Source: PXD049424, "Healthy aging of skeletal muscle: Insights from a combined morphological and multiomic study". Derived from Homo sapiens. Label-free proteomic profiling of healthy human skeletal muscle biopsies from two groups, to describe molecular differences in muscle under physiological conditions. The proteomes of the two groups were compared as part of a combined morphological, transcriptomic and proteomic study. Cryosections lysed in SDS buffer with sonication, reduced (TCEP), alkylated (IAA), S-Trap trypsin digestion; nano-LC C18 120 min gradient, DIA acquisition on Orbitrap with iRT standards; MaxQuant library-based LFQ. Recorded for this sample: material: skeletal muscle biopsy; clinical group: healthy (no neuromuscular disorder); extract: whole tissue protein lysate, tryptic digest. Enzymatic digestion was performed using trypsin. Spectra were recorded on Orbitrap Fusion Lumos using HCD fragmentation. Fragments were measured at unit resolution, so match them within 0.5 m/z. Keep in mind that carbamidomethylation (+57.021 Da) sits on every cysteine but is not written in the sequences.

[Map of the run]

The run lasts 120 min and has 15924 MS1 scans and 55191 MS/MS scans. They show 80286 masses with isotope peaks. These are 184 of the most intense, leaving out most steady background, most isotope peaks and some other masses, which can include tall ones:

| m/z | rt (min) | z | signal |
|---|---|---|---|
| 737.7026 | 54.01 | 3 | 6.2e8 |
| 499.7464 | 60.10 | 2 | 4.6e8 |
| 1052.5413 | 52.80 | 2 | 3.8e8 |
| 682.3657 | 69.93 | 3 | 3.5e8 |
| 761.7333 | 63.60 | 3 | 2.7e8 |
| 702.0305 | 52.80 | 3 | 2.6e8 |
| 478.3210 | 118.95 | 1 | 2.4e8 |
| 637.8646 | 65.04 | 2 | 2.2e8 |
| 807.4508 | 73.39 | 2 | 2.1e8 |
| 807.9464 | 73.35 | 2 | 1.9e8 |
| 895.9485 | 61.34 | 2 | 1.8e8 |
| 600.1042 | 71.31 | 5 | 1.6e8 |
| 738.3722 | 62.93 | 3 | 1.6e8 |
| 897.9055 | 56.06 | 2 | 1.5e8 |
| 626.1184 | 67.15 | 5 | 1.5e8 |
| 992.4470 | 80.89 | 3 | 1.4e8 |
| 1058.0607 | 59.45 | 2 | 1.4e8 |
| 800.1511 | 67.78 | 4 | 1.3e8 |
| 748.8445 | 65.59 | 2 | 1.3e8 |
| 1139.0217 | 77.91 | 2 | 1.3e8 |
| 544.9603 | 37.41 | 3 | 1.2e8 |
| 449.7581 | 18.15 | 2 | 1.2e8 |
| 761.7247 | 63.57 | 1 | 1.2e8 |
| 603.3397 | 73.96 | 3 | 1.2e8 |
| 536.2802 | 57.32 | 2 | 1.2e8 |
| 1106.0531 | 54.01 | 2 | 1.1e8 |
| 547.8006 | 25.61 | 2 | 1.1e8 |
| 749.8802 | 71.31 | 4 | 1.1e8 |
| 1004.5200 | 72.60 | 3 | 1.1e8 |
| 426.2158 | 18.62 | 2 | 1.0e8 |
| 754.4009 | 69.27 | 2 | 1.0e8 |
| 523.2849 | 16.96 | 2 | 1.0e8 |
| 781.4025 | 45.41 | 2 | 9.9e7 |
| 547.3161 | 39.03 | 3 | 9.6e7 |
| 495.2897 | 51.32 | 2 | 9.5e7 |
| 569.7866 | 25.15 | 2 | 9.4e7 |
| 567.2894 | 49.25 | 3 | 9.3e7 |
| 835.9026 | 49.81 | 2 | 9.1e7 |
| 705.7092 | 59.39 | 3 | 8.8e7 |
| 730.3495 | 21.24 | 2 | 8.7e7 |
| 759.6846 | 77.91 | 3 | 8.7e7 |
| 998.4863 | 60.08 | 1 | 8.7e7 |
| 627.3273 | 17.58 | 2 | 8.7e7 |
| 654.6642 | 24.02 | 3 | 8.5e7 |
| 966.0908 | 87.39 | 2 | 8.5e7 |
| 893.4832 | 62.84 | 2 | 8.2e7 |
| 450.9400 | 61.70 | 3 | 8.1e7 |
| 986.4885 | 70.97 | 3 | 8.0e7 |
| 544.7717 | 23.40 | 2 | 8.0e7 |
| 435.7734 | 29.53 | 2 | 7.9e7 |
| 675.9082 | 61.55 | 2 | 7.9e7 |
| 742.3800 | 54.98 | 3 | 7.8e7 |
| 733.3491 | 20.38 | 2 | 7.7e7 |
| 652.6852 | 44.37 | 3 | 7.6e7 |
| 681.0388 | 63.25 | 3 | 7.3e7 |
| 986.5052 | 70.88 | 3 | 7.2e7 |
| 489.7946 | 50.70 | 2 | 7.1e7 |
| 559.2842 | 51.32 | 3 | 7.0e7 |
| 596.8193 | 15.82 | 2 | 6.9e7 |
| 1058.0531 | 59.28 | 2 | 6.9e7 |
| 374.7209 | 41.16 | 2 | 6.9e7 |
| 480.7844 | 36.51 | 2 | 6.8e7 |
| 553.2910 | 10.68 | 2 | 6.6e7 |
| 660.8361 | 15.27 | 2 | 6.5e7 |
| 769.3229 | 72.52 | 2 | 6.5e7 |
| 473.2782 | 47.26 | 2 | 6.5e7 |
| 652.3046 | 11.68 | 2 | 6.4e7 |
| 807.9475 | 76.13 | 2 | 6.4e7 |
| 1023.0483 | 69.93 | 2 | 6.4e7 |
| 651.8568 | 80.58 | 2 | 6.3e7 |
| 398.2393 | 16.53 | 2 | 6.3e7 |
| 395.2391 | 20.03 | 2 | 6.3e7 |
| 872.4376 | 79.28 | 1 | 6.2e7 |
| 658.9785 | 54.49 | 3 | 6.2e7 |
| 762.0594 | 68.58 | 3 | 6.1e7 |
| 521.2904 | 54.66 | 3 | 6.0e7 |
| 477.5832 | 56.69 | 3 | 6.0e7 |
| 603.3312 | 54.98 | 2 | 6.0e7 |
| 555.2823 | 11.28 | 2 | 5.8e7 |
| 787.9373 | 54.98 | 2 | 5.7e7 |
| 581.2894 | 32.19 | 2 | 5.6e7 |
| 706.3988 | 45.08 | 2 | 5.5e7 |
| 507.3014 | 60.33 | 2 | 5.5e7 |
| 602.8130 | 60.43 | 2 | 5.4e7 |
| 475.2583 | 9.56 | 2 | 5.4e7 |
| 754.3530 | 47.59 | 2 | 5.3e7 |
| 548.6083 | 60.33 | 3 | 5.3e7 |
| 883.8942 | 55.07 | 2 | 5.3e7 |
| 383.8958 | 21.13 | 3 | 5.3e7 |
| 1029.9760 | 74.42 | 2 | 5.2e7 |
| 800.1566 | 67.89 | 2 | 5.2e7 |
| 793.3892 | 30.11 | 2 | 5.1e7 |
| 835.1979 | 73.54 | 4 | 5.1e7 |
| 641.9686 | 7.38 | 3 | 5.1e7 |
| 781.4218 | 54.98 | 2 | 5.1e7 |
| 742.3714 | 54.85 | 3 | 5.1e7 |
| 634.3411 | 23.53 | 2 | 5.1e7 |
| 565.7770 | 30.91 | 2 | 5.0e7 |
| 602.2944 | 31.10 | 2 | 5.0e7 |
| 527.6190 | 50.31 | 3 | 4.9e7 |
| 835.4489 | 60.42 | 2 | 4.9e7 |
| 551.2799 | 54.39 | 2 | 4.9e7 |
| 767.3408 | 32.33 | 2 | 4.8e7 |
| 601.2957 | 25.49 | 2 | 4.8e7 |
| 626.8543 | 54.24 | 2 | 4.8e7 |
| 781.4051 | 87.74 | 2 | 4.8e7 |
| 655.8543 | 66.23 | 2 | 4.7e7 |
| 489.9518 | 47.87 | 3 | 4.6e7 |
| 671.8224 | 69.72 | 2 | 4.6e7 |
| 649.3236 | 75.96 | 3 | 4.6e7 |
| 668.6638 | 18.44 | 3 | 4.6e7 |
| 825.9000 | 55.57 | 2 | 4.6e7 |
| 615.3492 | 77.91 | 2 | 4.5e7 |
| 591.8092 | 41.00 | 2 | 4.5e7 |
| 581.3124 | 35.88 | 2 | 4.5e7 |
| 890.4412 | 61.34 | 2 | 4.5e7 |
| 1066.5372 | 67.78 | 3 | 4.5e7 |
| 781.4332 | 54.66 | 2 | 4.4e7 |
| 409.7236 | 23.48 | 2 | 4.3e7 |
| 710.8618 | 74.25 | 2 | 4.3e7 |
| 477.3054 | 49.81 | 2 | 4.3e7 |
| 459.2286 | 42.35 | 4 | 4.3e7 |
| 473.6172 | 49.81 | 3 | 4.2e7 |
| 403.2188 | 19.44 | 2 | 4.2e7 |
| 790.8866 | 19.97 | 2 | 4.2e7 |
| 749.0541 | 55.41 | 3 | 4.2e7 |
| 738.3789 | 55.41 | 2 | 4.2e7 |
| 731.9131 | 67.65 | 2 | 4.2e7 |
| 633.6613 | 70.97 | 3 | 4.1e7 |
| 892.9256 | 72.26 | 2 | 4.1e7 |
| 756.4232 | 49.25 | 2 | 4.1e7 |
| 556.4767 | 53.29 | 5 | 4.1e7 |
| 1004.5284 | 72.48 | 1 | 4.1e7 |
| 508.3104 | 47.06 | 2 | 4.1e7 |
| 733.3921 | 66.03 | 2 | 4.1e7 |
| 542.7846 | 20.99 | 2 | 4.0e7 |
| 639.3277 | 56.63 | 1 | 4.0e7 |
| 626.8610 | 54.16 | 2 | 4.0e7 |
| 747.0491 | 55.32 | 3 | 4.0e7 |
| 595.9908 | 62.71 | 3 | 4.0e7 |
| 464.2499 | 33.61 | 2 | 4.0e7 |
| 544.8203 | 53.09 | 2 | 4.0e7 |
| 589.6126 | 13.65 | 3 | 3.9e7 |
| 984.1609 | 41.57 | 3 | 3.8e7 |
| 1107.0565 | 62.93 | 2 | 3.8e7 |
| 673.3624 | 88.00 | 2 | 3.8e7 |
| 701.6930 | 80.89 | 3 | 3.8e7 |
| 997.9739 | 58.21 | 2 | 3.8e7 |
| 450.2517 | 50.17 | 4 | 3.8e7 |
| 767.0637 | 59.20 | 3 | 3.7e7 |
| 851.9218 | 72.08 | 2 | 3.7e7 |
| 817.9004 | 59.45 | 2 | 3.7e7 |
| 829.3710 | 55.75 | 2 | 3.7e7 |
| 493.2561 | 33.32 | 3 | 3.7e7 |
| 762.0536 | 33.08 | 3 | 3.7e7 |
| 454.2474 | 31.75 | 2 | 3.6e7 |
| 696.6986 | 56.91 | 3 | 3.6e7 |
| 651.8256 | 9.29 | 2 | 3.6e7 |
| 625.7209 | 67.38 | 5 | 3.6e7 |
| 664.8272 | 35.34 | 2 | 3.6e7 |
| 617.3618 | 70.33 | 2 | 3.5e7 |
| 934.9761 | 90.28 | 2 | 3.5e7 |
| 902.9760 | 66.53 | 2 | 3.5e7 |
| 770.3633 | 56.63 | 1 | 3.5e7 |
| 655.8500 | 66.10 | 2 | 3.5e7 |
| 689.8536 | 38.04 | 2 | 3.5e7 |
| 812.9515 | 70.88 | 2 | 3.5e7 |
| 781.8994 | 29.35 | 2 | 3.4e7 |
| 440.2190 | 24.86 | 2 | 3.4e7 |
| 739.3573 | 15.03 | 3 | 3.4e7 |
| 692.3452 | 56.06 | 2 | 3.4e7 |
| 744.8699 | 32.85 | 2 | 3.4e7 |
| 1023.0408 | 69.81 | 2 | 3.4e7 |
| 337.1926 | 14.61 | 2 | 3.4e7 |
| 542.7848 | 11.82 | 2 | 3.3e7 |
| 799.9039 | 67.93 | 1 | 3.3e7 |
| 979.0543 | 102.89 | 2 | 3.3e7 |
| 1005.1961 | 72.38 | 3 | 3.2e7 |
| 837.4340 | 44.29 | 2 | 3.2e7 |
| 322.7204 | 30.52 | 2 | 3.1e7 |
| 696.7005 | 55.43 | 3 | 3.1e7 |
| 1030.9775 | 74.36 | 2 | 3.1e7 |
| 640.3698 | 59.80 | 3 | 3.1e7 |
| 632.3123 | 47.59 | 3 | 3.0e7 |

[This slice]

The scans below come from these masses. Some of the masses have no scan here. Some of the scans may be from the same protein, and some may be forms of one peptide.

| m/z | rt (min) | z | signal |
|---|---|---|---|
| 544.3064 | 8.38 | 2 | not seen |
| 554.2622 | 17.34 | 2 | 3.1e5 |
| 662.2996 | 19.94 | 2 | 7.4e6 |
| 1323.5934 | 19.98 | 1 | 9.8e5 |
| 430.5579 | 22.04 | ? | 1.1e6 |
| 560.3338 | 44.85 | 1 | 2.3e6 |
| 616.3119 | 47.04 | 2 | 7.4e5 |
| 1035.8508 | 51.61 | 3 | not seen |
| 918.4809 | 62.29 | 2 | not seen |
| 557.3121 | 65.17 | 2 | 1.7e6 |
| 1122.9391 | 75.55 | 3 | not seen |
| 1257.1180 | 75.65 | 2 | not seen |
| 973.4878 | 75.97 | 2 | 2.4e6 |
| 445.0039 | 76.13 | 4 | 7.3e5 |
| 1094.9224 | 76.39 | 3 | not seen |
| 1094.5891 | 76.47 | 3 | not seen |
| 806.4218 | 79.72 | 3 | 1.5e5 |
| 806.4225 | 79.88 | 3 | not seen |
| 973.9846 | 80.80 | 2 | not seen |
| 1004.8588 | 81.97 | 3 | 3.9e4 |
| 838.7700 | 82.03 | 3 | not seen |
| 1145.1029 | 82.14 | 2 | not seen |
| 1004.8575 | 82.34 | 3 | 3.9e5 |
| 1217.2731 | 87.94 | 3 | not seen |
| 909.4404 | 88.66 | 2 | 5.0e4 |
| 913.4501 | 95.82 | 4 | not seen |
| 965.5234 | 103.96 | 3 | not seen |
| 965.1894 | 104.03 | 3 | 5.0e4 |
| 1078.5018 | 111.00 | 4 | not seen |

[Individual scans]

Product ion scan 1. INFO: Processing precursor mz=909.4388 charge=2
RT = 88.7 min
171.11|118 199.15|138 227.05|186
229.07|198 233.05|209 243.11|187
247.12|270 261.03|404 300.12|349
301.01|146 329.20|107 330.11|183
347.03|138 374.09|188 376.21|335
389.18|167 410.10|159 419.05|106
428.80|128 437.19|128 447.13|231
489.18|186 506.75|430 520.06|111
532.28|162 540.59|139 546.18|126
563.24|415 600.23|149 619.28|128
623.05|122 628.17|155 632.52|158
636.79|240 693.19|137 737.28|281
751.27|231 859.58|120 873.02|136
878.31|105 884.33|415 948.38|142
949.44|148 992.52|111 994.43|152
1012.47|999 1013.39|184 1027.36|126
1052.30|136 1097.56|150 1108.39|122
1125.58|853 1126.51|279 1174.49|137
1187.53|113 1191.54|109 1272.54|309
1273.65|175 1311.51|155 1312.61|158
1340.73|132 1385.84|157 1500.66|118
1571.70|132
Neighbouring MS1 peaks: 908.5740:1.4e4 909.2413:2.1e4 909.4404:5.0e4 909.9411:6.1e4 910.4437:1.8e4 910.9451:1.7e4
Fragment ions: {"247.12": "y2", "546.18": "y5", "693.19": "y6", "171.11": "b2", "437.19": "b4", "737.28": "b7", "884.33": "b8", "1012.47": "b9", "506.75": "b9^2", "1125.58": "b10", "563.24": "b10^2", "1272.54": "b11", "636.79": "b11^2", "1500.66": "b13", "1571.70": "b14", "229.07": "y2-18", "300.12": "y3-18", "994.43": "b9-18", "1108.39": "b10-17", "1097.56": "a10", "1013.39": "b9 isotope", "1126.51": "b10 isotope", "1273.65": "b11 isotope"}
Hits: {"IGHENGEFQIFLDALD": 0.99}
From: Carbonic anhydrase 3 (CA3, P07451)

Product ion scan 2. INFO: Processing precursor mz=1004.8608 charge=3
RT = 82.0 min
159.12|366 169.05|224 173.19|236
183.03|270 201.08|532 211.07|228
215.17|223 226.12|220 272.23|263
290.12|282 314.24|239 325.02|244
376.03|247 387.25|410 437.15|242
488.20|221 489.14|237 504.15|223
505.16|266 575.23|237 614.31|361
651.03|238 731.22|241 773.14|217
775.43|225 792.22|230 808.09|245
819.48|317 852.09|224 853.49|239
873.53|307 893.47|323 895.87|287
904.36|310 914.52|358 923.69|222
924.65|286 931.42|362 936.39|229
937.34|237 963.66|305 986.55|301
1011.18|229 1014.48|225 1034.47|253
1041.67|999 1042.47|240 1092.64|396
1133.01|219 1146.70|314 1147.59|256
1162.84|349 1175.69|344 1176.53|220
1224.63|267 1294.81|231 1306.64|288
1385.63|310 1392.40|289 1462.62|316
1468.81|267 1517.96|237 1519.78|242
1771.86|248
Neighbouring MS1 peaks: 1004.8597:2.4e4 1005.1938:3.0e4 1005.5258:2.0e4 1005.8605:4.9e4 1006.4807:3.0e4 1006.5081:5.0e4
Fragment ions: {"290.12": "y2", "614.31": "y5", "936.39": "y8", "1092.64": "y9", "1041.67": "y18^2", "1162.84": "y20^2", "1306.64": "y23^2", "201.08": "b2", "314.24": "b3", "488.20": "b5", "931.42": "b9", "1224.63": "b12", "1771.86": "y15-17", "183.03": "b2-18", "173.19": "a2", "159.12": "imm(W)"}
Hits: {"SLLSSAENEPPVPLVSNWRPPQPINNR(cit)": 0.80, "SLLSSAENEPPVPLVSNWRPPQPINN(deam)R": 0.05}
From: Carbonic anhydrase 3 (CA3, P07451)

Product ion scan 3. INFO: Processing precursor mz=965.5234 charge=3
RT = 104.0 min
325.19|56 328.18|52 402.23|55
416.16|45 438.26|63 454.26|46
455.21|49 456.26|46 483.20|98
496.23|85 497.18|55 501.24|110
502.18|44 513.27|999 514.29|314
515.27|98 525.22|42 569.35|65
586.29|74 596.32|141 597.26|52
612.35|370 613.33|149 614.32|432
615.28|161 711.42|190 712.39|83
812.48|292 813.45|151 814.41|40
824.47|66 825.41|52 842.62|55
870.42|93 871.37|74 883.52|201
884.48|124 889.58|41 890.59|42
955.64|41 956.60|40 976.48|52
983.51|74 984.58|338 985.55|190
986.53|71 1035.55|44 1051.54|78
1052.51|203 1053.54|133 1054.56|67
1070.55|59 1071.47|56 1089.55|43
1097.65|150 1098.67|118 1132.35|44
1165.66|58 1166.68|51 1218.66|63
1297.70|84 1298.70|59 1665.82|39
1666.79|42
Fragment ions: {"416.16": "y4", "513.27": "y5", "612.35": "y6", "812.48": "y8", "883.52": "y9", "984.58": "y10", "1097.65": "y11", "1297.70": "y13", "1035.55": "y20^2", "501.24": "b6", "614.32": "b7", "824.47": "b9", "1051.54": "b11", "842.62": "b17^2", "955.64": "b19^2", "496.23": "y5-17", "483.20": "b6-18", "596.32": "b7-18", "1665.82": "b17-18", "586.29": "a7", "711.42": "y7 or b8", "502.18": "b6 isotope", "514.29": "y5 isotope", "597.26": "b7-18 isotope", "613.33": "y6 isotope", "615.28": "b7 isotope", "813.45": "y8 isotope", "884.48": "y9 isotope", "985.55": "y10 isotope", "1098.67": "y11 isotope", "1298.70": "y13 isotope"}
Hits: {"VGSAADIPINISETDLSLLTATVVPPSGR at M+1": 0.90}
From: Filamin-A (FLNA, P21333)

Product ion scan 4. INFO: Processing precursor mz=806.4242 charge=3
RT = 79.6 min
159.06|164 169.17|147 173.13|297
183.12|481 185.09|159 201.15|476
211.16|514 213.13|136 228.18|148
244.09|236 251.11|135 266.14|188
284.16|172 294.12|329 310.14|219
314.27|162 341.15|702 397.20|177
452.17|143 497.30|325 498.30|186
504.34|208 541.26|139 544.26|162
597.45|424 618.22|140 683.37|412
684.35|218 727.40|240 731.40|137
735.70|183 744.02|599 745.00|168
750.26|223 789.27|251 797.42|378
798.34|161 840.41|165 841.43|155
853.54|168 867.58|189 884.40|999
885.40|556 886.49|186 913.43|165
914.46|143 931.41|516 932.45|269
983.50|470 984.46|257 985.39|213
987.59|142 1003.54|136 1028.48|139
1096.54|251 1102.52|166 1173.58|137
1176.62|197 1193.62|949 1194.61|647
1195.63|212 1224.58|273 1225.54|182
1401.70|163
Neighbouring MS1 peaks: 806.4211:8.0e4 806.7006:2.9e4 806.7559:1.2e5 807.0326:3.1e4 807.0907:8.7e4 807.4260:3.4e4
Fragment ions: {"244.09": "y2", "341.15": "y3", "497.30": "y4", "683.37": "y5", "797.42": "y6", "884.40": "y7", "983.50": "y8", "1096.54": "y9", "1193.62": "y10", "597.45": "y10^2", "744.02": "y13^2", "201.15": "b2", "314.27": "b3", "931.41": "b9", "1028.48": "b10", "1224.58": "b12", "1176.62": "y10-17", "183.12": "b2-18", "541.26": "b6-18", "913.43": "b9-18", "173.13": "a2", "159.06": "imm(W)", "684.35": "y5 isotope", "798.34": "y6 isotope", "885.40": "y7 isotope", "932.45": "b9 isotope", "984.46": "y8 isotope", "1194.61": "y10 isotope", "1225.54": "b12 isotope"}
Hits: {"SLLSSAENEPPVPLVSNWRPPQ": 0.99}
From: Carbonic anhydrase 3 (CA3, P07451)

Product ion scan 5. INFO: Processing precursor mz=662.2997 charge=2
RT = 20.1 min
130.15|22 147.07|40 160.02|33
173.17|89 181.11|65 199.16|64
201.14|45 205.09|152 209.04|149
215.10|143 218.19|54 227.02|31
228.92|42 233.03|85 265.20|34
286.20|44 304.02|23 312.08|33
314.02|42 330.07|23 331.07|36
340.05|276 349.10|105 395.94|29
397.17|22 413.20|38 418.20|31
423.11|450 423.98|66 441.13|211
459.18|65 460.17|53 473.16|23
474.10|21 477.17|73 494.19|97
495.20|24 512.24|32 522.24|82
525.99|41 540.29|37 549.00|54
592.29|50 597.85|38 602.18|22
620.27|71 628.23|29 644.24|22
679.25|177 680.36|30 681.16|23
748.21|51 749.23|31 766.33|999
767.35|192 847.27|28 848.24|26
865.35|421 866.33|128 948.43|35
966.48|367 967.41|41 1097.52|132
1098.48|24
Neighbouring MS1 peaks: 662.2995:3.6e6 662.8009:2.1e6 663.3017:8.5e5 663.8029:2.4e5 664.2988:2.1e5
Fragment ions: {"147.07": "y1", "218.19": "y2", "349.10": "y3", "477.17": "y4", "592.29": "y5", "679.25": "y6", "766.33": "y7", "865.35": "y8", "966.48": "y9", "1097.52": "y10", "597.85": "y11^2", "227.02": "b2", "847.27": "b8", "130.15": "y1-17", "201.14": "y2-17", "948.43": "y9-18", "209.04": "b2-18", "340.05": "b3-18", "441.13": "b4-18", "540.29": "b5-18", "199.16": "a2", "330.07": "a3", "680.36": "y6 isotope", "767.35": "y7 isotope", "866.33": "y8 isotope", "967.41": "y9 isotope", "1098.48": "y10 isotope"}
Hits: {"EPMTVSSDQMAK": 0.99}
From: Carbonic anhydrase 3 (CA3, P07451)

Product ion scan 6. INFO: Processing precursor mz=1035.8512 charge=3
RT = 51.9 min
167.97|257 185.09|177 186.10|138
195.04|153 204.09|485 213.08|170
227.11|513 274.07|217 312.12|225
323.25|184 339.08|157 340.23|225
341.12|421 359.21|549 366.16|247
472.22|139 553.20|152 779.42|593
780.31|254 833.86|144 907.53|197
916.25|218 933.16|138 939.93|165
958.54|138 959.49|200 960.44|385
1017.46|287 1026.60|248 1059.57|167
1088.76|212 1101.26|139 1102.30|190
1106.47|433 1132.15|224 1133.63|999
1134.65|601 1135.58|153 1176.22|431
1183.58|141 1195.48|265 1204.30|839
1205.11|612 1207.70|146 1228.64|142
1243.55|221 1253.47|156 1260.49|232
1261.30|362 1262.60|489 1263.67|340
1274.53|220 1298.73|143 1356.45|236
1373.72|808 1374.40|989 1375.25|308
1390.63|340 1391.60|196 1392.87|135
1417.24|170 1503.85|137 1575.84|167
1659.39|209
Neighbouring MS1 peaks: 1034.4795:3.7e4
Fragment ions: {"359.21": "y3", "472.22": "y4", "779.42": "y7", "907.53": "y8", "1133.63": "y10", "1262.60": "y11", "1390.63": "y12", "1503.85": "y13", "960.44": "y18^2", "1088.76": "y20^2", "1132.15": "y21^2", "1204.30": "y23^2", "213.08": "b2-18", "341.12": "b3-18 or y3-18", "916.25": "y26^3 or y17^2", "1260.49": "b24^2 or y24^2", "1373.72": "y26^2 or b26^2", "780.31": "y7 isotope", "1134.65": "y10 isotope", "1263.67": "y11 isotope", "1391.60": "y12 isotope"}
Hits: {"ETQPEIGSSQESADAALKEPEQPPLIPSR at M+1": 0.85}
From: Beta-taxilin (TXLNB, Q8N3L3)

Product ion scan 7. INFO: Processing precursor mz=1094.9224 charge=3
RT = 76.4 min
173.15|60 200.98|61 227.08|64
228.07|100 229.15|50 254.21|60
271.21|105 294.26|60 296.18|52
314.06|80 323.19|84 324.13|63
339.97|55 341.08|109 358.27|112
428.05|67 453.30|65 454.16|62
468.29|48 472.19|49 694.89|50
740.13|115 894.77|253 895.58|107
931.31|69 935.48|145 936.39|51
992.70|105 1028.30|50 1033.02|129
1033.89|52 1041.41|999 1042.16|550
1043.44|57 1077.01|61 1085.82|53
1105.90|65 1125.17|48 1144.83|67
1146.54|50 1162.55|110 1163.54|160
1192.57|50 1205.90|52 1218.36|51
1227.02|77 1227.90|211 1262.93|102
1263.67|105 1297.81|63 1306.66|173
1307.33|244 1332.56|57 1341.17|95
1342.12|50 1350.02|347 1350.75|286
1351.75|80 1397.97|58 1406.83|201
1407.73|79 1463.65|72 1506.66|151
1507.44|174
Fragment ions: {"935.48": "y8", "468.29": "y8^2", "1041.41": "y18^2", "694.89": "y18^3", "1163.54": "y20^2", "1227.90": "y21^2", "1306.66": "y23^2", "1350.02": "y24^2", "1406.83": "y25^2", "1506.66": "y27^2", "271.21": "y2-18", "1341.17": "y24-18^2", "453.30": "b4-17", "894.77": "y15^2 or y24-18^3", "992.70": "b27-18^3 or y17^2", "1033.02": "y18-17^2 or y18-18^2", "936.39": "y8 isotope"}
Hits: {"LRSLLSSAENEPPVPLVSN(deam)WRPPQPINNR at M+1": 0.35, "LRSLLSSAEN(deam)EPPVPLVSNWRPPQPINNR at M+1": 0.20, "LRSLLSSAENEPPVPLVSNWRPPQPINNR at M+2": 0.15, "LRSLLSSAENEPPVPLVSNWRPPQPIN(deam)NR at M+1": 0.05}
From: Carbonic anhydrase 3 (CA3, P07451), if the peptide is right

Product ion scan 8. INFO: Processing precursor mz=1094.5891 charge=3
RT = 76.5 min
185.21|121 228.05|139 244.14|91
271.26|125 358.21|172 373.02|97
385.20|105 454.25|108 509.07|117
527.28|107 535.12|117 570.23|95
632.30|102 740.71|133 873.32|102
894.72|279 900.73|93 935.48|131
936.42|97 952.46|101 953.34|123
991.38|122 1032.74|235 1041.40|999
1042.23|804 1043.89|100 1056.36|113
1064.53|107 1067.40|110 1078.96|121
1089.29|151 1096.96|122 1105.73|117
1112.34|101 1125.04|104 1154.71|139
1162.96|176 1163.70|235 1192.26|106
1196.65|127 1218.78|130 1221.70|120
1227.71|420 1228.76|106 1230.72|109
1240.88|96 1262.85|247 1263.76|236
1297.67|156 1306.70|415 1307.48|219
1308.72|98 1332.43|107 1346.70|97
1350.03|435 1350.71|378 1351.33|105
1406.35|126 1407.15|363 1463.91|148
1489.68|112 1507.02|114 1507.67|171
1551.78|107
Fragment ions: {"935.48": "y8", "894.72": "y15^2", "1041.40": "y18^2", "1105.73": "y19^2", "1162.96": "y20^2", "1350.03": "y24^2", "1406.35": "y25^2", "271.26": "b2", "358.21": "b3", "385.20": "y3-18", "454.25": "b4-17", "936.42": "y8 isotope"}
Hits: {"LR(cit)SLLSSAENEPPVPLVSNWRPPQPINNR": 0.80}
From: Carbonic anhydrase 3 (CA3, P07451), if the peptide is right

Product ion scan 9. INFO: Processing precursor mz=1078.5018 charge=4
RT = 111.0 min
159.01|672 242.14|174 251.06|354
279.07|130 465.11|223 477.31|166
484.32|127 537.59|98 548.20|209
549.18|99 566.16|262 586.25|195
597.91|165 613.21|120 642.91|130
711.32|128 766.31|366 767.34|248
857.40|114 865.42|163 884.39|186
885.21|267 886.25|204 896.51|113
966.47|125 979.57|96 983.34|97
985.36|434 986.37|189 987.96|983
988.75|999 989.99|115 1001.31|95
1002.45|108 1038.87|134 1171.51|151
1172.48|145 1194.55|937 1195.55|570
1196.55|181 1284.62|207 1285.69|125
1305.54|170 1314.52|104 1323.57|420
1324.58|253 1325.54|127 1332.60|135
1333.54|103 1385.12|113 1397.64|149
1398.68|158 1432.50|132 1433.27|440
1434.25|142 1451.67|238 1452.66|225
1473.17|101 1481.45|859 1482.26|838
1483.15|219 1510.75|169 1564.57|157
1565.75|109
Compared with scan 5, this peptide measures about 2987.39 Da heavier. The peaks in common include scan 5's y4, y7, y8, y9 and y11^2.
Fragment ions: {"477.31": "y4", "766.31": "y7", "865.42": "y8", "966.47": "y9", "1194.55": "y11", "597.91": "y11^2", "1323.57": "y12", "1451.67": "y13", "1038.87": "y18^2", "1481.45": "y25^2", "987.96": "y25^3", "279.07": "b2", "465.11": "b3", "566.16": "b4", "857.40": "b6", "1001.31": "b8", "1305.54": "y12-18", "548.20": "b4-18", "711.32": "b5-18", "983.34": "b8-18", "1332.60": "b11-18", "251.06": "a2", "159.01": "imm(W)", "549.18": "b4-18 isotope", "1195.55": "y11 isotope", "1324.58": "y12 isotope", "1452.66": "y13 isotope"}
Hits: {"DYWTYQGSFTTPPCEECIVWLLLKEPMTVSSDQMAK": 0.99}
From: Carbonic anhydrase 3 (CA3, P07451)

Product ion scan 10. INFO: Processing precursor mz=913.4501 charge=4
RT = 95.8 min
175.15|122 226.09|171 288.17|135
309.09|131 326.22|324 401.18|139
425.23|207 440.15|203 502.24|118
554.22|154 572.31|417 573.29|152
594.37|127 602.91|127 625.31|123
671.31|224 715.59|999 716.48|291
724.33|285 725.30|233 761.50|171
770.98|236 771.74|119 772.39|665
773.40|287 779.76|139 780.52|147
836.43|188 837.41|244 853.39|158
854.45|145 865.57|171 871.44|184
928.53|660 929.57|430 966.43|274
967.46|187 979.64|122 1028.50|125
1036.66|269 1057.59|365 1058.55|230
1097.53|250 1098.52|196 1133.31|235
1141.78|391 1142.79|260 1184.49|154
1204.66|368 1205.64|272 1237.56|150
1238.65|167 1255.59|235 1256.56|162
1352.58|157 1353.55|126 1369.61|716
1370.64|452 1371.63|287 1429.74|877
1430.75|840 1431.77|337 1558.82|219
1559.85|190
Fragment ions: {"175.15": "y1", "288.17": "y2", "425.23": "y3", "572.31": "y4", "671.31": "y5", "772.39": "y6", "871.44": "y7", "928.53": "y8", "1057.59": "y9", "1204.66": "y10", "602.91": "y10^2", "1429.74": "y13", "715.59": "y13^2", "1558.82": "y14", "836.43": "y15^2", "1036.66": "y19^2", "1141.78": "y21^2", "761.50": "y21^3", "625.31": "b6", "724.33": "b7", "837.41": "b8", "966.43": "b9", "1097.53": "b10", "1184.49": "b11", "1255.59": "b12", "1369.61": "b13", "554.22": "y4-18", "853.39": "y7-18", "1237.56": "b12-18", "1352.58": "b13-17", "573.29": "y4 isotope", "773.40": "y6 isotope", "929.57": "y8 isotope", "967.46": "b9 isotope", "1058.55": "y9 isotope", "1098.52": "b10 isotope", "1205.64": "y10 isotope", "1256.56": "b12 isotope", "1353.55": "b13-17 isotope", "1370.64": "b13 isotope", "1430.75": "y13 isotope", "1559.85": "y14 isotope"}
Hits: {"GMN(deam)ALHVLEMSANPLDNNGIEPGAFEGVTVFHIR": 0.90}
From: Asporin (ASPN, Q9BXN1)

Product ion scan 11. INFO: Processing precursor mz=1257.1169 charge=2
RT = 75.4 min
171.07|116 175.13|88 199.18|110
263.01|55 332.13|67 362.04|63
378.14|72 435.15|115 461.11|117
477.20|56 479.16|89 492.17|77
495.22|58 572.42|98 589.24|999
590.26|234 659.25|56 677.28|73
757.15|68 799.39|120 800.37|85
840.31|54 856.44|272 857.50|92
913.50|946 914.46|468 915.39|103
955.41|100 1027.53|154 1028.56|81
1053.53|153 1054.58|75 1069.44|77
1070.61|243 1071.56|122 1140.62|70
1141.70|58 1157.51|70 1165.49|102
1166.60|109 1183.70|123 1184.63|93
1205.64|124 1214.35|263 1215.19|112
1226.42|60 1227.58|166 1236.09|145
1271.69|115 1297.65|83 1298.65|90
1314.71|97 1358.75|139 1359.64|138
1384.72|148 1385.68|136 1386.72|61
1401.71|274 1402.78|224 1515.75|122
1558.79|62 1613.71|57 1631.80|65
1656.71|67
Fragment ions: {"175.13": "y1", "435.15": "y3", "492.17": "y4", "589.24": "y5", "799.39": "y7", "856.44": "y8", "913.50": "y9", "1069.44": "y10", "1157.51": "y20^2", "199.18": "b2", "461.11": "b4", "677.28": "b6", "840.31": "b7", "955.41": "b8", "659.25": "b6-18", "171.07": "a2", "590.26": "y5 isotope", "857.50": "y8 isotope", "914.46": "y9 isotope"}
Hits: {"VVFDDTYDRSMLRGGPLPGPYR at M+2": 0.90}
From: Carbonic anhydrase 3 (CA3, P07451)

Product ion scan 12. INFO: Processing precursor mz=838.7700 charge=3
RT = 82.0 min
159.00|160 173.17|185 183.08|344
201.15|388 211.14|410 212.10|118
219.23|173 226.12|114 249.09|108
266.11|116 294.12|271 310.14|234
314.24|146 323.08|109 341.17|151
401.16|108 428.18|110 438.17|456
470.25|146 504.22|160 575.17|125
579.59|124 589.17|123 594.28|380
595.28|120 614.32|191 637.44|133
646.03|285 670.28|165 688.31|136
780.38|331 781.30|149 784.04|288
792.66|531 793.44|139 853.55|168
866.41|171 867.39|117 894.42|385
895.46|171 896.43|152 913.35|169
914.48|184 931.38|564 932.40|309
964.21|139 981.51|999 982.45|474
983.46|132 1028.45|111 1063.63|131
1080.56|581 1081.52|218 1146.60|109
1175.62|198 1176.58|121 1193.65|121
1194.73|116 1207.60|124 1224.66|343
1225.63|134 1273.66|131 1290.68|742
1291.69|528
Relative to scan 4, the neutral mass is about 97.04 Da heavier. Recurring here: scan 4's b2, b3, b9, b10 and b12. Shifted by that mass: scan 4's y2 to 341.17 (y3 here), y3 to 438.17 (y4 here), y4 to 594.28 (y5 here), y5 to 780.38 (y6 here), y6 to 894.42 (y7 here).
Fragment ions: {"341.17": "y3", "438.17": "y4", "594.28": "y5", "780.38": "y6", "894.42": "y7", "981.51": "y8", "1080.56": "y9", "1193.65": "y10", "1290.68": "y11", "646.03": "y11^2", "792.66": "y14^2", "201.15": "b2", "314.24": "b3", "401.16": "b4", "688.31": "b7", "931.38": "b9", "1028.45": "b10", "1224.66": "b12", "226.12": "y2-18", "1175.62": "y10-18", "1273.66": "y11-17", "183.08": "b2-18", "470.25": "b5-18", "670.28": "b7-18", "1207.60": "b12-17", "173.17": "a2", "914.48": "y16^2 or b9-17", "159.00": "imm(W)", "595.28": "y5 isotope", "781.30": "y6 isotope", "895.46": "y7 isotope", "932.40": "b9 isotope", "982.45": "y8 isotope", "1081.52": "y9 isotope", "1225.63": "b12 isotope", "1291.69": "y11 isotope"}
Hits: {"SLLSSAENEPPVPLVSNWRPPQP": 0.99}
From: Carbonic anhydrase 3 (CA3, P07451)

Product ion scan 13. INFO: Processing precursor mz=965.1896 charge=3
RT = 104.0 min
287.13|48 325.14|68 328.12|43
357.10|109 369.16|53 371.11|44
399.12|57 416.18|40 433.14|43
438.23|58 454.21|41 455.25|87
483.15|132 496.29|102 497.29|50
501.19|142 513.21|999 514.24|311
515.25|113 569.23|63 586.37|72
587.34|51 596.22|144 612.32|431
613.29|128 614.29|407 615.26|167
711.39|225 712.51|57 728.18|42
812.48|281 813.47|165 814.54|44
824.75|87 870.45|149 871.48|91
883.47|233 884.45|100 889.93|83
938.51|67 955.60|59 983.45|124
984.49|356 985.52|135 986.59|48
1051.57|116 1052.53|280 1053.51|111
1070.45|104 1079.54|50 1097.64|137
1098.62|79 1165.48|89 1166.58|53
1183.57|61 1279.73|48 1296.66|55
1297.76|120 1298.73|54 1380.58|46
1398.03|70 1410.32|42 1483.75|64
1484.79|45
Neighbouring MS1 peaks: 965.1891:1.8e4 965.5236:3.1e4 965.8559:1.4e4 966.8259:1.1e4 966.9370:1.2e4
Fragment ions: {"416.18": "y4", "513.21": "y5", "612.32": "y6", "812.48": "y8", "883.47": "y9", "984.49": "y10", "1097.64": "y11", "1297.76": "y13", "501.19": "b6", "614.29": "b7", "938.51": "b10", "1051.57": "b11", "1483.75": "b15", "955.60": "b19^2", "399.12": "y4-17", "496.29": "y5-17", "1079.54": "y11-18", "483.15": "b6-18", "596.22": "b7-18", "889.93": "b18-18^2", "287.13": "a4", "586.37": "a7", "711.39": "y7 or b8", "514.24": "y5 isotope", "613.29": "y6 isotope", "615.26": "b7 isotope", "813.47": "y8 isotope", "884.45": "y9 isotope", "985.52": "y10 isotope", "1098.62": "y11 isotope", "1298.73": "y13 isotope", "1484.79": "b15 isotope"}
Hits: {"VGSAADIPINISETDLSLLTATVVPPSGR": 0.99}
From: Filamin-A (FLNA, P21333)

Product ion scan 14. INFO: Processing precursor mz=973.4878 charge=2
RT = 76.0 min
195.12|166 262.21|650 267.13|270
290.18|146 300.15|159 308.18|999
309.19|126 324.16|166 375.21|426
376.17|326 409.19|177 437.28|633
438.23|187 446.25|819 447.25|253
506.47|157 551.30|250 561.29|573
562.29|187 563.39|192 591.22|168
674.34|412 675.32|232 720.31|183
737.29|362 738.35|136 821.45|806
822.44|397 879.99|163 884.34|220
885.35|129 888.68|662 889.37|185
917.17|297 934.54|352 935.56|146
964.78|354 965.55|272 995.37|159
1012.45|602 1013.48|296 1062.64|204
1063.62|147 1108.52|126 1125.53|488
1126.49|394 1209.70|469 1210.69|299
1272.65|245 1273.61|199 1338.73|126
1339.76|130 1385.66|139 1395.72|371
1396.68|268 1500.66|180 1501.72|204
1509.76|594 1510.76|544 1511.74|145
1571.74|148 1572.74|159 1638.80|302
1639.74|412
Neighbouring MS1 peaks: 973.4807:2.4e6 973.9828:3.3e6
Against scan 1, the neutral mass is about 128.10 Da heavier. Shared peaks include that scan's b7, b8, b9, b10, b10^2, b11, b13 and b14. Moved by the same mass: scan 1's y2 to 375.21 (y3 here), y5 to 674.34 (y6 here), y6 to 821.45 (y7 here).
Fragment ions: {"262.21": "y2", "375.21": "y3", "446.25": "y4", "561.29": "y5", "674.34": "y6", "821.45": "y7", "934.54": "y8", "1062.64": "y9", "1209.70": "y10", "1338.73": "y11", "1395.72": "y12", "1509.76": "y13", "1638.80": "y14", "888.68": "y15^2", "917.17": "y16^2", "308.18": "b3", "437.28": "b4", "551.30": "b5", "737.29": "b7", "884.34": "b8", "1012.45": "b9", "1125.53": "b10", "563.39": "b10^2", "1272.65": "b11", "1385.66": "b12", "1500.66": "b13", "1571.74": "b14", "290.18": "b3-18", "591.22": "b6-17", "720.31": "b7-17", "995.37": "b9-17", "1108.52": "b10-17", "409.19": "a4", "964.78": "precursor-18^2", "438.23": "b4 isotope", "447.25": "y4 isotope", "562.29": "y5 isotope", "675.32": "y6 isotope", "738.35": "b7 isotope", "822.44": "y7 isotope", "885.35": "b8 isotope", "935.56": "y8 isotope", "1013.48": "b9 isotope", "1063.62": "y9 isotope", "1126.49": "b10 isotope", "1210.69": "y10 isotope", "1273.61": "b11 isotope", "1339.76": "y11 isotope", "1396.68": "y12 isotope", "1501.72": "b13 isotope", "1510.76": "y13 isotope", "1572.74": "b14 isotope"}
Hits: {"IGHENGEFQIFLDALDK": 0.99}
From: Carbonic anhydrase 3 (CA3, P07451)

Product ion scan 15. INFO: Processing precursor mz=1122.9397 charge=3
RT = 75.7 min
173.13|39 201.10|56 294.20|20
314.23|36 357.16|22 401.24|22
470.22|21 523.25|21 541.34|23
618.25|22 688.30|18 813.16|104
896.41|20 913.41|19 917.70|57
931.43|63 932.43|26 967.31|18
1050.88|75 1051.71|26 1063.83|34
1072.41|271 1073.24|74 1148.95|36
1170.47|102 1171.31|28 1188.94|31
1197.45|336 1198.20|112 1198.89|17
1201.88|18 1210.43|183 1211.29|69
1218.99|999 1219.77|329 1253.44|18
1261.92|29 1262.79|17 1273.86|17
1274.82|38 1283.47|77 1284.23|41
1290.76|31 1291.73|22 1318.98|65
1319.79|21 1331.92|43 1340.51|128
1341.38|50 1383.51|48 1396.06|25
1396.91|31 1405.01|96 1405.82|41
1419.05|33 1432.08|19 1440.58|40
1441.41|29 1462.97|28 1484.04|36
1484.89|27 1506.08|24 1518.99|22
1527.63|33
Fragment ions: {"1290.76": "y11", "917.70": "y15^2", "1072.41": "y18^2", "1170.47": "y20^2", "1218.99": "y21^2", "813.16": "y21^3", "1283.47": "y22^2", "1340.51": "y23^2", "1405.01": "y24^2", "1440.58": "y25^2", "1484.04": "y26^2", "1527.63": "y27^2", "201.10": "b2", "314.23": "b3", "401.24": "b4", "688.30": "b7", "931.43": "b9", "470.22": "b5-18", "541.34": "b6-18", "173.13": "a2", "932.43": "b9 isotope", "1291.73": "y11 isotope"}
Hits: {"SLLSSAENEPPVPLVSNWRPPQPINNR(cit)VVR": 0.20, "SLLSSAENEPPVPLVSNWRPPQ(deam)PINNRVVR": 0.05}
From: Carbonic anhydrase 3 (CA3, P07451), if the peptide is right

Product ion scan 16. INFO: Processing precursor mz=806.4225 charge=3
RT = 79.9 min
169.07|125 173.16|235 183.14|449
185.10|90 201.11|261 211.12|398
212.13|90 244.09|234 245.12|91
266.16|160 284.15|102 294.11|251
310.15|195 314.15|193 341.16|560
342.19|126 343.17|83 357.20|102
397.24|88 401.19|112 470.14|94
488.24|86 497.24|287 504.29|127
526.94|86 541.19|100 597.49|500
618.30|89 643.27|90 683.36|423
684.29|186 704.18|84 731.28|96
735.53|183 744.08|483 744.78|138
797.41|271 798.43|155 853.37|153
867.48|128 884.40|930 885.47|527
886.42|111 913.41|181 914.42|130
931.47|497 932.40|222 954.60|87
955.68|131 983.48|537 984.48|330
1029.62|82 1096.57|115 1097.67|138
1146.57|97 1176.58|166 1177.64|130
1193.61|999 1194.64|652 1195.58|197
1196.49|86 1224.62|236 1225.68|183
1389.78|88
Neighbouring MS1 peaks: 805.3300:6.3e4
Same precursor as scan 4 and at about the same time. The peaks in common include that scan's y5, y6, y7, y8, y9, y10, y10^2 and y13^2.
Fragment ions: {"244.09": "y2", "341.16": "y3", "497.24": "y4", "683.36": "y5", "797.41": "y6", "884.40": "y7", "983.48": "y8", "1096.57": "y9", "1193.61": "y10", "597.49": "y10^2", "1389.78": "y12", "744.08": "y13^2", "201.11": "b2", "314.15": "b3", "401.19": "b4", "488.24": "b5", "931.47": "b9", "1224.62": "b12", "1176.58": "y10-17", "183.14": "b2-18", "470.14": "b5-18", "913.41": "b9-18", "173.16": "a2", "684.29": "y5 isotope", "798.43": "y6 isotope", "885.47": "y7 isotope", "932.40": "b9 isotope", "984.48": "y8 isotope", "1177.64": "y10-17 isotope", "1194.64": "y10 isotope", "1225.68": "b12 isotope"}
Hits: {"SLLSSAENEPPVPLVSNWRPPQ": 0.99}
From: Carbonic anhydrase 3 (CA3, P07451)

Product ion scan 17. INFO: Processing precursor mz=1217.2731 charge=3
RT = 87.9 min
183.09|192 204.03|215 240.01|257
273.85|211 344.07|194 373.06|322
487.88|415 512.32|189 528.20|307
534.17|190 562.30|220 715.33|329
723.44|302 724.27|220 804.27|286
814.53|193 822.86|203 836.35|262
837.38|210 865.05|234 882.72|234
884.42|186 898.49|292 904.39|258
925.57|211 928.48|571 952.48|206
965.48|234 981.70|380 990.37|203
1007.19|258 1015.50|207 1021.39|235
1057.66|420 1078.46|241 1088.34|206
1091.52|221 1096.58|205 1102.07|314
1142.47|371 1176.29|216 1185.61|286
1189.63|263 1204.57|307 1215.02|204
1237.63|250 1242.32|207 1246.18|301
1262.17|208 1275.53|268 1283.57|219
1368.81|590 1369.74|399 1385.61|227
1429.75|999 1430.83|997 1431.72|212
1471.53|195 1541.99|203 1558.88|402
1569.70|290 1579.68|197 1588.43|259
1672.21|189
Compared with scan 10, this peptide measures about 0.97 Da lighter. The peaks in common include that scan's y8, y9, y10, y13, y13^2 and y14.
Fragment ions: {"928.48": "y8", "1057.66": "y9", "1204.57": "y10", "1275.53": "y11", "1429.75": "y13", "715.33": "y13^2", "1558.88": "y14", "865.05": "y16^2", "723.44": "b7", "836.35": "b8", "965.48": "b9", "1096.58": "b10", "1368.81": "b13", "904.39": "b17^2", "990.37": "b19^2", "1189.63": "y22-18^2", "1078.46": "b10-18", "1237.63": "b12-17", "952.48": "b18-18^2", "1102.07": "b21-18^2", "1215.02": "b24-17^2 or b24-18^2", "1369.74": "b13 isotope", "1430.83": "y13 isotope"}
Hits: {"GMNALHVLEMSANPLDNNGIEPGAFEGVTVFHIR": 0.90}
From: Asporin (ASPN, Q9BXN1)

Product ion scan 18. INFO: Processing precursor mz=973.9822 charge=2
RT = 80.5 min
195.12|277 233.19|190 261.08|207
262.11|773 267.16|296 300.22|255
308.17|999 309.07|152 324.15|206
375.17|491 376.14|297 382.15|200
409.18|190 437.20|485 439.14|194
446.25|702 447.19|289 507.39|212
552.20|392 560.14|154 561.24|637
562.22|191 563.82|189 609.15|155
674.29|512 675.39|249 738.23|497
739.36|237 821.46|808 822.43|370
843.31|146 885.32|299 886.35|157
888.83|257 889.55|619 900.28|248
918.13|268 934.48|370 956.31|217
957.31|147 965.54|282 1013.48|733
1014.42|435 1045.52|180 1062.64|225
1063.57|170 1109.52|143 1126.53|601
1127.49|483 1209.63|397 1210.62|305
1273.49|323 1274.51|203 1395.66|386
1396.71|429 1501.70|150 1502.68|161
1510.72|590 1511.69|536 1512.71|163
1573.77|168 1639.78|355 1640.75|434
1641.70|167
Against scan 14, the neutral mass is about 0.99 Da heavier. Shared peaks include scan 14's y5, y6, y7, y8, y9, y10, y12 and y15^2.
Fragment ions: {"262.11": "y2", "375.17": "y3", "446.25": "y4", "561.24": "y5", "674.29": "y6", "821.46": "y7", "934.48": "y8", "1062.64": "y9", "1209.63": "y10", "1395.66": "y12", "1510.72": "y13", "1639.78": "y14", "888.83": "y15^2", "308.17": "b3", "437.20": "b4", "552.20": "b5", "609.15": "b6", "738.23": "b7", "885.32": "b8", "1013.48": "b9", "507.39": "b9^2", "1126.53": "b10", "563.82": "b10^2", "1273.49": "b11", "1501.70": "b13", "1045.52": "y9-17", "1109.52": "b10-17", "409.18": "a4", "447.19": "y4 isotope", "562.22": "y5 isotope", "675.39": "y6 isotope", "739.36": "b7 isotope", "822.43": "y7 isotope", "886.35": "b8 isotope", "1014.42": "b9 isotope", "1063.57": "y9 isotope", "1127.49": "b10 isotope", "1210.62": "y10 isotope", "1274.51": "b11 isotope", "1502.68": "b13 isotope", "1511.69": "y13 isotope", "1640.75": "y14 isotope"}
Hits: {"IGHEN(deam)GEFQIFLDALDK": 0.99}
From: Carbonic anhydrase 3 (CA3, P07451)

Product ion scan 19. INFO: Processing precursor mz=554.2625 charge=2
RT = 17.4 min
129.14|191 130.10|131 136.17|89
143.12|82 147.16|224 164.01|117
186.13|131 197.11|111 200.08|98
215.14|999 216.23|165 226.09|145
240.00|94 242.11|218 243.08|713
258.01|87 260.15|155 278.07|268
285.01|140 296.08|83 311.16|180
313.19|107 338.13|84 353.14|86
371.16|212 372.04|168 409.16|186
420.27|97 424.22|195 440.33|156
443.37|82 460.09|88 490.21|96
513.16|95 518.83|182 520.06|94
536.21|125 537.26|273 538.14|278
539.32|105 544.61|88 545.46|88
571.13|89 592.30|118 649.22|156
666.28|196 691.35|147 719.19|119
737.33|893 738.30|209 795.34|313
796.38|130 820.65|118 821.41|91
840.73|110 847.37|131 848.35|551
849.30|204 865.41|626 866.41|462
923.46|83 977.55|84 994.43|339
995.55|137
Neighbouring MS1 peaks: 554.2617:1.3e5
Fragment ions: {"147.16": "y1", "278.07": "y2", "409.16": "y3", "538.14": "y4", "666.28": "y5", "737.33": "y6", "865.41": "y7", "994.43": "y8", "243.08": "b2", "371.16": "b3", "260.15": "y2-18", "649.22": "y5-17", "847.37": "y7-18", "848.35": "y7-17", "353.14": "b3-18", "424.22": "b4-18", "215.14": "a2", "545.46": "precursor-18^2", "539.32": "y4 isotope", "738.30": "y6 isotope", "849.30": "y7-17 isotope", "995.55": "y8 isotope"}
Hits: {"LEQAQEMMK": 0.99}
From: Beta-taxilin (TXLNB, Q8N3L3)

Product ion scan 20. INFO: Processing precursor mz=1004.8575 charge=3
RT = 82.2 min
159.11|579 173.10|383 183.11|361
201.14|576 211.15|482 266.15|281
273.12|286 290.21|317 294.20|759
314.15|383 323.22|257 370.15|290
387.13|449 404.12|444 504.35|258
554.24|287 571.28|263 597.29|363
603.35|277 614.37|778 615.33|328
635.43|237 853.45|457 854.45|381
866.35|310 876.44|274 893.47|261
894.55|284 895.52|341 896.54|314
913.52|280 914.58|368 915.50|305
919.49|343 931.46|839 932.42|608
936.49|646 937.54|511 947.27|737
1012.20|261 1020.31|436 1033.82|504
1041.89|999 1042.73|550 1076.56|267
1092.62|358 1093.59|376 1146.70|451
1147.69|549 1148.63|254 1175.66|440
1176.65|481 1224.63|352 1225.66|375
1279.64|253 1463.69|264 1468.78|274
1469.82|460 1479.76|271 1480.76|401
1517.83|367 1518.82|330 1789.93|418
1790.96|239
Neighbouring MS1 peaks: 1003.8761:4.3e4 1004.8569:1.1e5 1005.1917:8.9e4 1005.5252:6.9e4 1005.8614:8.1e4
Fragment ions: {"290.21": "y2", "404.12": "y3", "614.37": "y5", "936.49": "y8", "1092.62": "y9", "1479.76": "y12", "1041.89": "y18^2", "1463.69": "y26^2", "201.14": "b2", "314.15": "b3", "931.46": "b9", "1224.63": "b12", "273.12": "y2-17", "183.11": "b2-18", "913.52": "b9-18", "173.10": "a2", "597.29": "y15^3 or y5-17", "894.55": "y24-18^3 or y15^2", "159.11": "imm(W)", "615.33": "y5 isotope", "932.42": "b9 isotope"}
Hits: {"SLLSSAENEPPVPLVSNWRPPQPINNR(cit)": 0.40}
From: Carbonic anhydrase 3 (CA3, P07451), if the peptide is right

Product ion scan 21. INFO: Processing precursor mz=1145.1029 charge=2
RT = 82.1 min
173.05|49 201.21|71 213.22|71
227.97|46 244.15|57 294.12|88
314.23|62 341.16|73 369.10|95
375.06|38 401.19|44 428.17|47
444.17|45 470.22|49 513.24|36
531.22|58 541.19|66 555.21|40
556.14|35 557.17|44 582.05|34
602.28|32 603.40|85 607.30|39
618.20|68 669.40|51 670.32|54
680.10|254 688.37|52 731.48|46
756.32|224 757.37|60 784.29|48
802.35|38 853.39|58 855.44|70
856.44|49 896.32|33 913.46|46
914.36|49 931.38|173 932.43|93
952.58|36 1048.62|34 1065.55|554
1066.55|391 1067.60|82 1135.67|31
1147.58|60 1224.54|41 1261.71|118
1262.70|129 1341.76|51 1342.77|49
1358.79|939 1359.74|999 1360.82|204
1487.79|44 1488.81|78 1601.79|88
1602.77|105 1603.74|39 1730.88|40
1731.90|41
Compared with scan 16, the neutral mass is about 128.05 Da lighter. The peaks in common include scan 16's b2, b3, b4, b9 and b12. Moved by the same mass: that scan's y3 to 213.22 (y2 here), y4 to 369.10 (y3 here), y5 to 555.21 (y4 here), y6 to 669.40 (y5 here), y7 to 756.32 (y6 here).
Fragment ions: {"213.22": "y2", "369.10": "y3", "555.21": "y4", "669.40": "y5", "756.32": "y6", "855.44": "y7", "1065.55": "y9", "1261.71": "y11", "1358.79": "y12", "680.10": "y12^2", "1487.79": "y13", "1601.79": "y14", "1730.88": "y15", "201.21": "b2", "314.23": "b3", "401.19": "b4", "688.37": "b7", "802.35": "b8", "931.38": "b9", "1224.54": "b12", "1048.62": "y9-17", "1147.58": "y10-17", "1341.76": "y12-17", "470.22": "b5-18", "541.19": "b6-18", "670.32": "b7-18", "784.29": "b8-18", "913.46": "b9-18", "914.36": "b9-17", "1602.77": "b16-18", "173.05": "a2", "531.22": "a6", "757.37": "y6 isotope", "856.44": "y7 isotope", "932.43": "b9 isotope", "1066.55": "y9 isotope", "1342.77": "y12-17 isotope", "1359.74": "y12 isotope", "1731.90": "y15 isotope"}
Hits: {"SLLSSAENEPPVPLVSNWRPP": 0.99}
From: Carbonic anhydrase 3 (CA3, P07451)

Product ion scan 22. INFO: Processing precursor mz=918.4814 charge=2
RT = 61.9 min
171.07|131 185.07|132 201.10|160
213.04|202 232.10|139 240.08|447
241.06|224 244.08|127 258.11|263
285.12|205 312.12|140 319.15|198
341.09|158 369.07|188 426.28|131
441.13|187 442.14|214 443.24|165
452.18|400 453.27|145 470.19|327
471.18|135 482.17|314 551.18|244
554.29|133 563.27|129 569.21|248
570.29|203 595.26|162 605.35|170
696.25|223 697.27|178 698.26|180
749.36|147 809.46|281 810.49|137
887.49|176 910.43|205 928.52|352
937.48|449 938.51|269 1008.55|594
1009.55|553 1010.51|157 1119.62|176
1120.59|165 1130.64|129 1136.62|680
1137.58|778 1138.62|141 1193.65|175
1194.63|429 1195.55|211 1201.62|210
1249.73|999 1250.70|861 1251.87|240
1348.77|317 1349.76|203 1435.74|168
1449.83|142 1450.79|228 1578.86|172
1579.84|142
Fragment ions: {"232.10": "y2", "319.15": "y3", "482.17": "y4", "595.26": "y5", "696.25": "y6", "809.46": "y7", "937.48": "y8", "1008.55": "y9", "1136.62": "y10", "1249.73": "y11", "1348.77": "y12", "1449.83": "y13", "1578.86": "y14", "258.11": "b2", "1119.62": "y10-17", "240.08": "b2-18", "369.07": "b3-18", "470.19": "b4-18", "569.21": "b5-18", "938.51": "y8 isotope", "1250.70": "y11 isotope", "1349.76": "y12 isotope", "1579.84": "y14 isotope"}
Hits: {"EQETVLQAQLTLYSGR": 0.99}
From: Beta-taxilin (TXLNB, Q8N3L3)

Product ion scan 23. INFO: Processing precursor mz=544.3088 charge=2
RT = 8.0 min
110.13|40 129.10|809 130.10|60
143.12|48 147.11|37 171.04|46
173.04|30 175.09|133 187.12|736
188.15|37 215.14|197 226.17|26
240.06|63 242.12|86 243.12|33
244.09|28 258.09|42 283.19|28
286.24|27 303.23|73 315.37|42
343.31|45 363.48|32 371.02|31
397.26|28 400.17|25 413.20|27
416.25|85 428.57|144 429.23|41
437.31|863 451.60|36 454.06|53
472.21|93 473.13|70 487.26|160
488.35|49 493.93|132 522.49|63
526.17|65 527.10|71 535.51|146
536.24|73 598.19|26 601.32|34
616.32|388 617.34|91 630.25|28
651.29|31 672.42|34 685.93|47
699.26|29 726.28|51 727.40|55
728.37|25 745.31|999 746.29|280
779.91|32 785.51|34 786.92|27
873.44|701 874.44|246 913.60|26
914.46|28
Fragment ions: {"175.09": "y1", "303.23": "y2", "416.25": "y3", "487.26": "y4", "616.32": "y5", "745.31": "y6", "873.44": "y7", "437.31": "y7^2", "493.93": "y8^2", "215.14": "b2", "343.31": "b3", "472.21": "b4", "601.32": "b5", "672.42": "b6", "785.51": "b7", "913.60": "b8", "727.40": "y6-18", "187.12": "a2", "535.51": "precursor-18^2", "488.35": "y4 isotope", "617.34": "y5 isotope", "746.29": "y6 isotope", "874.44": "y7 isotope"}
Hits: {"TLKEEALQR": 0.99}
From: Beta-taxilin (TXLNB, Q8N3L3)

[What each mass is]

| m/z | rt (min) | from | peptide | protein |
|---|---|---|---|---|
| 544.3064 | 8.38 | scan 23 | TLKEEALQR | TXLNB |
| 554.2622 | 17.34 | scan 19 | LEQAQEMMK | TXLNB |
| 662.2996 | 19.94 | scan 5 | EPMTVSSDQMAK | CA3 |
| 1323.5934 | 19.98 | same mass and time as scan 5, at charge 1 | EPMTVSSDQMAK | CA3 |
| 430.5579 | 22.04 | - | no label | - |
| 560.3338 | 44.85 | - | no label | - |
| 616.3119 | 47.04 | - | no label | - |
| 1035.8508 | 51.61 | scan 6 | ETQPEIGSSQESADAALKEPEQPPLIPSR at M+1 | TXLNB |
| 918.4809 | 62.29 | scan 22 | EQETVLQAQLTLYSGR | TXLNB |
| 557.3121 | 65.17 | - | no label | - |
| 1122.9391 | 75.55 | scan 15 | SLLSSAENEPPVPLVSNWRPPQPINNR(cit)VVR (only a guess) | CA3, if the peptide is right |
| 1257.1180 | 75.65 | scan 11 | VVFDDTYDRSMLRGGPLPGPYR at M+2 | CA3 |
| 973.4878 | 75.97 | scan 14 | IGHENGEFQIFLDALDK | CA3 |
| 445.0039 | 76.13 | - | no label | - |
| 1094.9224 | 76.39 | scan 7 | LRSLLSSAENEPPVPLVSN(deam)WRPPQPINNR at M+1 (only a guess) | CA3, if the peptide is right |
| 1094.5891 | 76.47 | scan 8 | LR(cit)SLLSSAENEPPVPLVSNWRPPQPINNR (uncertain) | CA3, if the peptide is right |
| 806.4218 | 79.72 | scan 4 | SLLSSAENEPPVPLVSNWRPPQ | CA3 |
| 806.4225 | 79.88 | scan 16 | SLLSSAENEPPVPLVSNWRPPQ | CA3 |
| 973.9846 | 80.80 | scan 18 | IGHEN(deam)GEFQIFLDALDK | CA3 |
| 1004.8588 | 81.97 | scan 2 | SLLSSAENEPPVPLVSNWRPPQPINNR(cit) (site uncertain) | CA3 |
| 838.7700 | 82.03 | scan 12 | SLLSSAENEPPVPLVSNWRPPQP | CA3 |
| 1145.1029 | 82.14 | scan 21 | SLLSSAENEPPVPLVSNWRPP | CA3 |
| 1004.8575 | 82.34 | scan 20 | SLLSSAENEPPVPLVSNWRPPQPINNR(cit) (only a guess) | CA3, if the peptide is right |
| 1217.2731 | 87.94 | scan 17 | GMNALHVLEMSANPLDNNGIEPGAFEGVTVFHIR | ASPN |
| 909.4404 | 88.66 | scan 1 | IGHENGEFQIFLDALD | CA3 |
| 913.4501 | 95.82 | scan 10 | GMN(deam)ALHVLEMSANPLDNNGIEPGAFEGVTVFHIR | ASPN |
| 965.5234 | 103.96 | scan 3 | VGSAADIPINISETDLSLLTATVVPPSGR at M+1 | FLNA |
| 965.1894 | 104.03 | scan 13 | VGSAADIPINISETDLSLLTATVVPPSGR | FLNA |
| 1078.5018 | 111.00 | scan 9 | DYWTYQGSFTTPPCEECIVWLLLKEPMTVSSDQMAK | CA3 |

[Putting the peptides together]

- Scans 1, 2, 4, 5, 9, 11, 12, 14, 16, 18 and 21: 9 peptides of Carbonic anhydrase 3 (CA3, P07451). These scans cover residues 68-89, 149-165, 189-224 and 227-253 of its 260 residues. Scans 7, 8, 15 and 20 may belong here too.
- Scans 6, 19, 22 and 23: 4 peptides of Beta-taxilin (TXLNB, Q8N3L3). These scans cover residues 227-235, 314-322, 351-366 and 522-550 of its 684 residues.